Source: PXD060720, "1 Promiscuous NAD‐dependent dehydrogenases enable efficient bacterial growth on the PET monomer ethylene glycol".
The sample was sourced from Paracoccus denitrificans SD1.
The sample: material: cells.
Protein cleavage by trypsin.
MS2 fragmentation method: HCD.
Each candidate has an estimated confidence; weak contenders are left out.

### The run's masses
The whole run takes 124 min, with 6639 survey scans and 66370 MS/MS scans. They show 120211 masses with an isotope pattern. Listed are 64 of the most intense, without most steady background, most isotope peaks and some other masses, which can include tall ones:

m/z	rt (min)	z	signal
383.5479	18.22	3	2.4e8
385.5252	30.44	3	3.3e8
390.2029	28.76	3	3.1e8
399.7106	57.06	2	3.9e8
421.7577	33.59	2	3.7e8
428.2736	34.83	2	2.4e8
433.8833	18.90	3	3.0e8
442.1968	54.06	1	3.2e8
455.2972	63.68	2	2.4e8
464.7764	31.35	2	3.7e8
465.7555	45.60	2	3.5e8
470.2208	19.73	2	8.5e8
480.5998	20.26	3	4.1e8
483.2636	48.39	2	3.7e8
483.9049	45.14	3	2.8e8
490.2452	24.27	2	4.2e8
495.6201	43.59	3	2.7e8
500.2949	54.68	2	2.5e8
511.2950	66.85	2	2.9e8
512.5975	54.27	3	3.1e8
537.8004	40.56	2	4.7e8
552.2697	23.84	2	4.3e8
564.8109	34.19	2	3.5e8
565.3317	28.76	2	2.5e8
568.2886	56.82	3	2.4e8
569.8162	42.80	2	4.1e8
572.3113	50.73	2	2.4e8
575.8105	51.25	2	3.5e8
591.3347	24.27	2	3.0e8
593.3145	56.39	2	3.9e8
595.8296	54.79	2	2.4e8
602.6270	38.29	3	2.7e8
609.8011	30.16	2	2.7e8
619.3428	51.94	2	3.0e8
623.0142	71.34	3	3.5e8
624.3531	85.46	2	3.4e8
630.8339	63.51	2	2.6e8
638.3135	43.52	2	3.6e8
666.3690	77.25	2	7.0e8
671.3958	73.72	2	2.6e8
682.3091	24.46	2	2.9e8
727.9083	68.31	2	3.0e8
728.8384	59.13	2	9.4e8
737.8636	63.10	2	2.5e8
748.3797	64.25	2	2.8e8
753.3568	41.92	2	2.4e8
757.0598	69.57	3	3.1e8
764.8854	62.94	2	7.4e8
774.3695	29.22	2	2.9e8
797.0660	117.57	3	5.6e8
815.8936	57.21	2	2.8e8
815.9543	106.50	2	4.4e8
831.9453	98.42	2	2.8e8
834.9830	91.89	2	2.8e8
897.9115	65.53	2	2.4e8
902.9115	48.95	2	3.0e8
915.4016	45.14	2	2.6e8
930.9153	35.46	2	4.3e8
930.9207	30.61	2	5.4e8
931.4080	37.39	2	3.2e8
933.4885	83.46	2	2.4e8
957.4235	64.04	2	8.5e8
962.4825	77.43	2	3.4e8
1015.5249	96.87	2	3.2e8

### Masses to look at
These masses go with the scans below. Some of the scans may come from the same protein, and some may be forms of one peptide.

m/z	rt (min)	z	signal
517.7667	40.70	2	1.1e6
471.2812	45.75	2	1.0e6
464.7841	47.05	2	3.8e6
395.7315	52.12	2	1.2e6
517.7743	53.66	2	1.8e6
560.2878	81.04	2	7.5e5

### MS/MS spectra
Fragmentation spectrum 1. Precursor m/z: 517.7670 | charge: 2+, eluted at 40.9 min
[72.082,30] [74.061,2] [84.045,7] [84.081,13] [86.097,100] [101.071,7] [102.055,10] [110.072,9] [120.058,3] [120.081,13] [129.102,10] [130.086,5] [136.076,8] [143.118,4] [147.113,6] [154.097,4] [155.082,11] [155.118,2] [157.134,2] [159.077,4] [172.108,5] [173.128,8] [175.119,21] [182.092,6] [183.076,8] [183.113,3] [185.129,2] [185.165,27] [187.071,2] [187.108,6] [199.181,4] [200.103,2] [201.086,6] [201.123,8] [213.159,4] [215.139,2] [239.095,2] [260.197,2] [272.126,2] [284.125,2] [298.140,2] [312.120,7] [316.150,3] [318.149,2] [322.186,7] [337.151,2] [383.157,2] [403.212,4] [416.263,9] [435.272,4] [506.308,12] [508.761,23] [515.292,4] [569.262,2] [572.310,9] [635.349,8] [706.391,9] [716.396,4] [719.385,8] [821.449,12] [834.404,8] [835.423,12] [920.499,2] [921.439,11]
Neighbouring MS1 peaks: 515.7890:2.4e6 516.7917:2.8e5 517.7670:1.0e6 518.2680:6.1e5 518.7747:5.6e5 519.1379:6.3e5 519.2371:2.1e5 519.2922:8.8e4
ID: QAEAEALFR, 0.99
Fragment ions:
[72.082,30] [?] [74.061,2] [?] [84.045,7] [immonium E-H2O] [84.081,13] [?] [86.097,100] [immonium L/I] [101.071,7] [a1] [102.055,10] [immonium E] [110.072,9] [?] [120.058,3] [?] [120.081,13] [immonium F] [129.102,10] [?] [130.086,5] [?] [136.076,8] [?] [143.118,4] [?] [147.113,6] [?] [154.097,4] [?] [155.082,11] [?] [155.118,2] [?] [157.134,2] [int AL-CO] [159.077,4] [?] [172.108,5] [a2] [173.128,8] [?] [175.119,21] [y1] [182.092,6] [b2-H2O] [183.076,8] [b2-NH3] [183.113,3] [?] [185.129,2] [int AL] [185.165,27] [?] [187.071,2] [?] [187.108,6] [?] [199.181,4] [?] [200.103,2] [b2] [201.086,6] [int AE] [201.123,8] [?] [213.159,4] [?] [215.139,2] [?] [239.095,2] [?] [260.197,2] [?] [272.126,2] [int AEA] [284.125,2] [?] [298.140,2] [?] [312.120,7] [b3-NH3] [316.150,3] [?] [318.149,2] [?] [322.186,7] [y2] [337.151,2] [?] [383.157,2] [b4-NH3] [403.212,4] [?] [416.263,9] [?] [435.272,4] [y3] [506.308,12] [y4] [508.761,23] [precursor-H2O 2+] [515.292,4] [?] [569.262,2] [?] [572.310,9] [?] [635.349,8] [y5] [706.391,9] [y6] [716.396,4] [?] [719.385,8] [?] [821.449,12] [?] [834.404,8] [?] [835.423,12] [y7] [920.499,2] [?] [921.439,11] [?]

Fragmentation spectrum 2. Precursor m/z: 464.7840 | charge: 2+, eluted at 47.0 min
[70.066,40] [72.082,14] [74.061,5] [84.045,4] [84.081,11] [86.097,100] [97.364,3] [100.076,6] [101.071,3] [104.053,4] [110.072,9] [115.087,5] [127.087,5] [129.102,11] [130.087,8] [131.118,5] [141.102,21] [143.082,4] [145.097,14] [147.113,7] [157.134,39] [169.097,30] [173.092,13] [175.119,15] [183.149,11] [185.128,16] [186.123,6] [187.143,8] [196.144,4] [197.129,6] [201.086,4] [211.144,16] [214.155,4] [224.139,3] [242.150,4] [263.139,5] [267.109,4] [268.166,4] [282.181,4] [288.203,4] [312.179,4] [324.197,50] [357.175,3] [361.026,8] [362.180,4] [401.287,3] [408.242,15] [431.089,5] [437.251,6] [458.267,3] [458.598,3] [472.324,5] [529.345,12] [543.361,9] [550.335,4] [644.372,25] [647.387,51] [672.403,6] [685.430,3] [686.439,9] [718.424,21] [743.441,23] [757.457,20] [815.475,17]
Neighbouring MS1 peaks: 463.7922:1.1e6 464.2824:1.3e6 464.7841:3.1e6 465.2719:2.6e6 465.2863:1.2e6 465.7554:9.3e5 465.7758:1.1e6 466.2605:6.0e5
ID: IPAPLVYR, 0.99
Fragment ions:
[70.066,40] [immonium P] [72.082,14] [immonium V] [74.061,5] [?] [84.045,4] [?] [84.081,11] [?] [86.097,100] [immonium L/I] [97.364,3] [?] [100.076,6] [?] [101.071,3] [?] [104.053,4] [?] [110.072,9] [?] [115.087,5] [?] [127.087,5] [?] [129.102,11] [?] [130.087,8] [?] [131.118,5] [?] [141.102,21] [int PA-CO] [143.082,4] [?] [145.097,14] [?] [147.113,7] [?] [157.134,39] [?] [169.097,30] [int PA] [173.092,13] [?] [175.119,15] [y1] [183.149,11] [a2] [185.128,16] [?] [186.123,6] [?] [187.143,8] [?] [196.144,4] [?] [197.129,6] [?] [201.086,4] [?] [211.144,16] [b2] [214.155,4] [?] [224.139,3] [?] [242.150,4] [?] [263.139,5] [int VY] [267.109,4] [?] [268.166,4] [?] [282.181,4] [b3] [288.203,4] [?] [312.179,4] [?] [324.197,50] [y5 2+] [357.175,3] [?] [361.026,8] [?] [362.180,4] [?] [401.287,3] [?] [408.242,15] [y7 2+] [431.089,5] [?] [437.251,6] [y3] [458.267,3] [?] [458.598,3] [?] [472.324,5] [?] [529.345,12] [?] [543.361,9] [?] [550.335,4] [y4] [644.372,25] [?] [647.387,51] [y5] [672.403,6] [?] [685.430,3] [?] [686.439,9] [?] [718.424,21] [y6] [743.441,23] [?] [757.457,20] [?] [815.475,17] [y7]
Probably mixed in: ATLDQIIR, charge 2, m/z 465.27; its peaks: b2 173.092, y2 288.203, y3 401.287, y4 529.345, y5 644.372, y6 757.457

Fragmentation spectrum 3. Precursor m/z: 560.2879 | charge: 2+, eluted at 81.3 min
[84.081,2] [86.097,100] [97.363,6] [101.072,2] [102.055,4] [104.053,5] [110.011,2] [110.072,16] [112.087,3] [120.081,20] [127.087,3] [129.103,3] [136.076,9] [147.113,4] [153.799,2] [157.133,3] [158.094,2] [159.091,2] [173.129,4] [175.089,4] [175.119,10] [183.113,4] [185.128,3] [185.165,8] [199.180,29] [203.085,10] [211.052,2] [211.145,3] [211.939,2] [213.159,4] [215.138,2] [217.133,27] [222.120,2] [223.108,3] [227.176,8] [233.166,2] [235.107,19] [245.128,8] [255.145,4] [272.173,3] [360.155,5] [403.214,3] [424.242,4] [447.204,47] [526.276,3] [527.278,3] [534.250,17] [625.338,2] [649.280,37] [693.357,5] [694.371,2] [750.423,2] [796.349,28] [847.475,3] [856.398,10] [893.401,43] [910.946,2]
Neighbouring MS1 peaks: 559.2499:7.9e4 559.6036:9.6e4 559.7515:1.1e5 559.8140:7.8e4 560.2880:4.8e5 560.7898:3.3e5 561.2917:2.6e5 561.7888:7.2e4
ID: LIPFDMMPR, 0.99
Fragment ions:
[84.081,2] [?] [86.097,100] [immonium L/I] [97.363,6] [?] [101.072,2] [?] [102.055,4] [?] [104.053,5] [immonium M] [110.011,2] [?] [110.072,16] [?] [112.087,3] [immonium R-NH3] [120.081,20] [immonium F] [127.087,3] [?] [129.103,3] [?] [136.076,9] [?] [147.113,4] [?] [153.799,2] [?] [157.133,3] [?] [158.094,2] [y1-NH3] [159.091,2] [?] [173.129,4] [?] [175.089,4] [?] [175.119,10] [y1] [183.113,4] [?] [185.128,3] [?] [185.165,8] [?] [199.180,29] [a2] [203.085,10] [?] [211.052,2] [?] [211.145,3] [int IP] [211.939,2] [?] [213.159,4] [?] [215.138,2] [?] [217.133,27] [int PF-CO] [222.120,2] [?] [223.108,3] [?] [227.176,8] [b2] [233.166,2] [?] [235.107,19] [?] [245.128,8] [int PF] [255.145,4] [y2-NH3] [272.173,3] [y2] [360.155,5] [int PFD] [403.214,3] [y3] [424.242,4] [?] [447.204,47] [y7 2+] [526.276,3] [?] [527.278,3] [?] [534.250,17] [y4] [625.338,2] [?] [649.280,37] [y5] [693.357,5] [?] [694.371,2] [?] [750.423,2] [?] [796.349,28] [y6] [847.475,3] [?] [856.398,10] [?] [893.401,43] [y7] [910.946,2] [?]

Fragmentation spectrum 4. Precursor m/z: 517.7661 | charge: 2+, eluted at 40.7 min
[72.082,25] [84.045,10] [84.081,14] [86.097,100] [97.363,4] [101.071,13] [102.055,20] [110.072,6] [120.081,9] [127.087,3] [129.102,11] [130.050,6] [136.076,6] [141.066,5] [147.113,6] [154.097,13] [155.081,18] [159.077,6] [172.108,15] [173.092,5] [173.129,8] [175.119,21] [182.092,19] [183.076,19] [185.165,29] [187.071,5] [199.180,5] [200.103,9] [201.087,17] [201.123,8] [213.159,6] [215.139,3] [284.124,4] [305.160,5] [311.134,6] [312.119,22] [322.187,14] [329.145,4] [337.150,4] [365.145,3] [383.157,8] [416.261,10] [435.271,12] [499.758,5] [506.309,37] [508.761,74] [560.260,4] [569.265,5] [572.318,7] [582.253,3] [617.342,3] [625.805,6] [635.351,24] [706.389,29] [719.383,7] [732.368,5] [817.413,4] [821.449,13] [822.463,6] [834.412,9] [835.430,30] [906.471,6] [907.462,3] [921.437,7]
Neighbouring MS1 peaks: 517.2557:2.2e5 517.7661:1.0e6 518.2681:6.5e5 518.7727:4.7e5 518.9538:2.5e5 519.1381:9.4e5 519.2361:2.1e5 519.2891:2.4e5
Same precursor as scan 1 and at about the same time. The peaks in common include scan 1's b2, y1, y2, y3, y4, y5, y6 and y7.
ID: QAEAEALFR, 0.99
Fragment ions:
[72.082,25] [?] [84.045,10] [immonium E-H2O] [84.081,14] [?] [86.097,100] [immonium L/I] [97.363,4] [?] [101.071,13] [a1] [102.055,20] [immonium E] [110.072,6] [?] [120.081,9] [immonium F] [127.087,3] [?] [129.102,11] [?] [130.050,6] [?] [136.076,6] [?] [141.066,5] [?] [147.113,6] [?] [154.097,13] [?] [155.081,18] [?] [159.077,6] [?] [172.108,15] [a2] [173.092,5] [int AE-CO] [173.129,8] [?] [175.119,21] [y1] [182.092,19] [b2-H2O] [183.076,19] [b2-NH3] [185.165,29] [?] [187.071,5] [?] [199.180,5] [?] [200.103,9] [b2] [201.087,17] [int AE] [201.123,8] [?] [213.159,6] [?] [215.139,3] [?] [284.124,4] [?] [305.160,5] [y2-NH3] [311.134,6] [b3-H2O] [312.119,22] [b3-NH3] [322.187,14] [y2] [329.145,4] [b3] [337.150,4] [?] [365.145,3] [?] [383.157,8] [b4-NH3] [416.261,10] [?] [435.271,12] [y3] [499.758,5] [?] [506.309,37] [y4] [508.761,74] [precursor-H2O 2+] [560.260,4] [?] [569.265,5] [?] [572.318,7] [?] [582.253,3] [b6-H2O] [617.342,3] [y5-H2O] [625.805,6] [?] [635.351,24] [y5] [706.389,29] [y6] [719.383,7] [?] [732.368,5] [?] [817.413,4] [y7-H2O] [821.449,13] [?] [822.463,6] [?] [834.412,9] [?] [835.430,30] [y7] [906.471,6] [y8] [907.462,3] [?] [921.437,7] [?]

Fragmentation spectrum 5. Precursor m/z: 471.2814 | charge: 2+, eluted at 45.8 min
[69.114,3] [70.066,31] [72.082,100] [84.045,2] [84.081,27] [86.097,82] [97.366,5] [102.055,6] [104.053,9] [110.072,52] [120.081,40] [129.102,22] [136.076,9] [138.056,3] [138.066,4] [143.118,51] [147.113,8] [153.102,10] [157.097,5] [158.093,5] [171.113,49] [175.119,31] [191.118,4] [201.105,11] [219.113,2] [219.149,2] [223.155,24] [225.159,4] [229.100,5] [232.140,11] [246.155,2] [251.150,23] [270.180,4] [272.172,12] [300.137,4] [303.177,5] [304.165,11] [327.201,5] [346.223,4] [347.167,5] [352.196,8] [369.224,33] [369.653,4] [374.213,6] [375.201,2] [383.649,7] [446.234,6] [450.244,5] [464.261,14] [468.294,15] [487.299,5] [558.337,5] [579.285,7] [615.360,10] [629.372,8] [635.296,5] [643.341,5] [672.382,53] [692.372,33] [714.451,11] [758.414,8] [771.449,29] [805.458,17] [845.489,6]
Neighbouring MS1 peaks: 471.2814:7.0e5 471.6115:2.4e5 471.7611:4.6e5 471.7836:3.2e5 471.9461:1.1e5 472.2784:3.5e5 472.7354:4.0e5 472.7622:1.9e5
ID: AVVGFVPPR, 0.99
Fragment ions:
[69.114,3] [?] [70.066,31] [immonium P] [72.082,100] [immonium V] [84.045,2] [?] [84.081,27] [?] [86.097,82] [?] [97.366,5] [?] [102.055,6] [?] [104.053,9] [?] [110.072,52] [?] [120.081,40] [immonium F] [129.102,22] [int VG-CO] [136.076,9] [?] [138.056,3] [?] [138.066,4] [?] [143.118,51] [a2] [147.113,8] [?] [153.102,10] [b2-H2O] [157.097,5] [int VG] [158.093,5] [y1-NH3] [171.113,49] [b2] [175.119,31] [y1] [191.118,4] [?] [201.105,11] [?] [219.113,2] [?] [219.149,2] [?] [223.155,24] [?] [225.159,4] [?] [229.100,5] [?] [232.140,11] [?] [246.155,2] [?] [251.150,23] [?] [270.180,4] [b3] [272.172,12] [y2] [300.137,4] [?] [303.177,5] [?] [304.165,11] [int VGF] [327.201,5] [b4] [346.223,4] [?] [347.167,5] [?] [352.196,8] [y3-NH3] [369.224,33] [y3] [369.653,4] [?] [374.213,6] [?] [375.201,2] [?] [383.649,7] [?] [446.234,6] [?] [450.244,5] [?] [464.261,14] [?] [468.294,15] [y4] [487.299,5] [?] [558.337,5] [?] [579.285,7] [?] [615.360,10] [y5] [629.372,8] [?] [635.296,5] [?] [643.341,5] [?] [672.382,53] [y6] [692.372,33] [?] [714.451,11] [?] [758.414,8] [?] [771.449,29] [y7] [805.458,17] [?] [845.489,6] [?]
Probably mixed in: HLLDFAAR, charge 2, m/z 471.76; its peaks: y2 246.155, b2 251.150, y4 464.261, y5 579.285, y6 692.372, y7 805.458

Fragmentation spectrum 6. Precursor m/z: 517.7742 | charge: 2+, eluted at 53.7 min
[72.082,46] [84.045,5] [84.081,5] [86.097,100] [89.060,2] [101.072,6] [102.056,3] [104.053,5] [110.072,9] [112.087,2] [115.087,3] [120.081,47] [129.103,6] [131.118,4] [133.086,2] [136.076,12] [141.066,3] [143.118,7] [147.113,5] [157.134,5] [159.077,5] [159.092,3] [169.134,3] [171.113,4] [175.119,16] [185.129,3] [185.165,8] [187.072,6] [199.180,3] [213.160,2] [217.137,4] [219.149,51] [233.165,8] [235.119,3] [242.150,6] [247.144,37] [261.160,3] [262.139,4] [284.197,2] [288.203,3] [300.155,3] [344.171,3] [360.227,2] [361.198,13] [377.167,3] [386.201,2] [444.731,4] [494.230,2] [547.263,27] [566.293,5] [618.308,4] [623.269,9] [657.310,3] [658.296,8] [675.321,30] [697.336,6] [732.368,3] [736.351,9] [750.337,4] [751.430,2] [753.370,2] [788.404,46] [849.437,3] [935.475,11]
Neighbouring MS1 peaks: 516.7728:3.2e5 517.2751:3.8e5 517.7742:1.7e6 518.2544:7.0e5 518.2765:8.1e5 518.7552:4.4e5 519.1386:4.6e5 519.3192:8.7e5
ID: VFLQGEWR, 0.99
Fragment ions:
[72.082,46] [immonium V] [84.045,5] [immonium E-H2O] [84.081,5] [?] [86.097,100] [immonium L/I] [89.060,2] [?] [101.072,6] [immonium Q] [102.056,3] [immonium E] [104.053,5] [?] [110.072,9] [?] [112.087,2] [immonium R-NH3] [115.087,3] [?] [120.081,47] [immonium F] [129.103,6] [?] [131.118,4] [?] [133.086,2] [?] [136.076,12] [?] [141.066,3] [?] [143.118,7] [?] [147.113,5] [?] [157.134,5] [?] [159.077,5] [?] [159.092,3] [immonium W] [169.134,3] [?] [171.113,4] [?] [175.119,16] [y1] [185.129,3] [?] [185.165,8] [?] [187.072,6] [?] [199.180,3] [?] [213.160,2] [?] [217.137,4] [?] [219.149,51] [a2] [233.165,8] [int FL-CO] [235.119,3] [?] [242.150,6] [int LQ] [247.144,37] [b2] [261.160,3] [int FL] [262.139,4] [?] [284.197,2] [?] [288.203,3] [?] [300.155,3] [?] [344.171,3] [y2-NH3] [360.227,2] [b3] [361.198,13] [y2] [377.167,3] [?] [386.201,2] [?] [444.731,4] [?] [494.230,2] [?] [547.263,27] [y4] [566.293,5] [?] [618.308,4] [?] [623.269,9] [?] [657.310,3] [y5-H2O] [658.296,8] [y5-NH3] [675.321,30] [y5] [697.336,6] [?] [732.368,3] [?] [736.351,9] [?] [750.337,4] [?] [751.430,2] [?] [753.370,2] [?] [788.404,46] [y6] [849.437,3] [?] [935.475,11] [y7]
Probably mixed in: ADLLEDMTK, charge 2, m/z 518.25; its peaks: y1 147.113, b2 187.072, b3 300.155, y4 494.230, y5 623.269, y6 736.351, y7 849.437

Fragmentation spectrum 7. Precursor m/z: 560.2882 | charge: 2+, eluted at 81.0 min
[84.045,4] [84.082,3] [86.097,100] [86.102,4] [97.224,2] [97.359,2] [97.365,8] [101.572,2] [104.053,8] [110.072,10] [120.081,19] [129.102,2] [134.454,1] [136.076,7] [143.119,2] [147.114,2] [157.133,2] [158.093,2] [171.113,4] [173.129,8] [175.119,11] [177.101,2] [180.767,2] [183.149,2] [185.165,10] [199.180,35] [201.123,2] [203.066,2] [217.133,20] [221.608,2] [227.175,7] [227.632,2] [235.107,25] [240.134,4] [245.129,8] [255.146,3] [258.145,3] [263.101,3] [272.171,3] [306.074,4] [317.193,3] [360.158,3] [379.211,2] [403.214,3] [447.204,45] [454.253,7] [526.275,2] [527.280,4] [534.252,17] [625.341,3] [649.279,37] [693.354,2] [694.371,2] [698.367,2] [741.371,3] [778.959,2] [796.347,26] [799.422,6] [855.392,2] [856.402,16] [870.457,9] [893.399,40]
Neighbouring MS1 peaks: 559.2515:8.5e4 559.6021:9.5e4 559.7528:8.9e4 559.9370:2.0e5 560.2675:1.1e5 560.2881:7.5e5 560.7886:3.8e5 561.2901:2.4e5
The same precursor as scan 3 and at about the same time. Recurring here: scan 3's y1, y2, y3, y4, y5, y6, y7 and y7 2+.
ID: LIPFDMMPR, 0.99
Fragment ions:
[84.045,4] [?] [84.082,3] [?] [86.097,100] [immonium L/I] [86.102,4] [?] [97.224,2] [?] [97.359,2] [?] [97.365,8] [?] [101.572,2] [?] [104.053,8] [immonium M] [110.072,10] [?] [120.081,19] [immonium F] [129.102,2] [?] [134.454,1] [?] [136.076,7] [?] [143.119,2] [?] [147.114,2] [?] [157.133,2] [?] [158.093,2] [y1-NH3] [171.113,4] [?] [173.129,8] [?] [175.119,11] [y1] [177.101,2] [?] [180.767,2] [?] [183.149,2] [?] [185.165,10] [?] [199.180,35] [a2] [201.123,2] [?] [203.066,2] [?] [217.133,20] [int PF-CO] [221.608,2] [?] [227.175,7] [b2] [227.632,2] [?] [235.107,25] [int FD-CO] [240.134,4] [?] [245.129,8] [int PF] [255.146,3] [y2-NH3] [258.145,3] [?] [263.101,3] [int FD] [272.171,3] [y2] [306.074,4] [?] [317.193,3] [?] [360.158,3] [int PFD] [379.211,2] [?] [403.214,3] [y3] [447.204,45] [y7 2+] [454.253,7] [?] [526.275,2] [?] [527.280,4] [?] [534.252,17] [y4] [625.341,3] [?] [649.279,37] [y5] [693.354,2] [?] [694.371,2] [?] [698.367,2] [?] [741.371,3] [?] [778.959,2] [?] [796.347,26] [y6] [799.422,6] [?] [855.392,2] [?] [856.402,16] [?] [870.457,9] [?] [893.399,40] [y7]

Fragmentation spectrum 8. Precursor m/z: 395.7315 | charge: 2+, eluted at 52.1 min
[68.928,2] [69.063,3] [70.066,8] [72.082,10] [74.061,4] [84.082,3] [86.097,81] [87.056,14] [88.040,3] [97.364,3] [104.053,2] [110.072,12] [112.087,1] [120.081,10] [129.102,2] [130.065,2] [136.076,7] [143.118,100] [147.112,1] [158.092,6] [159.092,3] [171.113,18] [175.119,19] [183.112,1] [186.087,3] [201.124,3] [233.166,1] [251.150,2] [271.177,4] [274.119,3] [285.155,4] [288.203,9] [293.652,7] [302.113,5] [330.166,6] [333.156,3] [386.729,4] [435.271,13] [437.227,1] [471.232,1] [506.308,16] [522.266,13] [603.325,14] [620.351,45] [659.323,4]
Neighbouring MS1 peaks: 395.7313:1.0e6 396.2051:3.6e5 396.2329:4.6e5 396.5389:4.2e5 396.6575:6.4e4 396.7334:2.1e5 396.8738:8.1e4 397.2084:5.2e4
ID: GLNAFLR, 0.99
Fragment ions:
[68.928,2] [?] [69.063,3] [?] [70.066,8] [?] [72.082,10] [?] [74.061,4] [?] [84.082,3] [?] [86.097,81] [immonium L/I] [87.056,14] [immonium N] [88.040,3] [?] [97.364,3] [?] [104.053,2] [?] [110.072,12] [?] [112.087,1] [immonium R-NH3] [120.081,10] [immonium F] [129.102,2] [?] [130.065,2] [?] [136.076,7] [?] [143.118,100] [a2] [147.112,1] [?] [158.092,6] [y1-NH3] [159.092,3] [?] [171.113,18] [b2] [175.119,19] [y1] [183.112,1] [?] [186.087,3] [int NA] [201.124,3] [?] [233.166,1] [?] [251.150,2] [?] [271.177,4] [y2-NH3] [274.119,3] [?] [285.155,4] [b3] [288.203,9] [y2] [293.652,7] [?] [302.113,5] [?] [330.166,6] [?] [333.156,3] [int NAF] [386.729,4] [precursor-H2O 2+] [435.271,13] [y3] [437.227,1] [?] [471.232,1] [?] [506.308,16] [y4] [522.266,13] [?] [603.325,14] [y5-NH3] [620.351,45] [y5] [659.323,4] [?]

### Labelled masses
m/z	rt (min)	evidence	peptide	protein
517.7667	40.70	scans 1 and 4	QAEAEALFR	Circularly permuted ATP-grasp type 2 domain-containing protein (A1B091)
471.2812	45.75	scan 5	AVVGFVPPR	Circularly permuted ATP-grasp type 2 domain-containing protein (A1B091)
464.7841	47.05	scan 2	IPAPLVYR	Circularly permuted ATP-grasp type 2 domain-containing protein (A1B091)
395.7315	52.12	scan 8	GLNAFLR	Circularly permuted ATP-grasp type 2 domain-containing protein (A1B091)
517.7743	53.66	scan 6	VFLQGEWR	Circularly permuted ATP-grasp type 2 domain-containing protein (A1B091)
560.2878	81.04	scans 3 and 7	LIPFDMMPR	Circularly permuted ATP-grasp type 2 domain-containing protein (A1B091)

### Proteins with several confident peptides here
- Scans 1, 2, 3, 4, 5, 6, 7 and 8: 6 peptides of Circularly permuted ATP-grasp type 2 domain-containing protein (Pden_0823, A1B091). These scans cover residues 37-45, 63-79, 91-97, 111-118 and 125-133 of its 470 residues.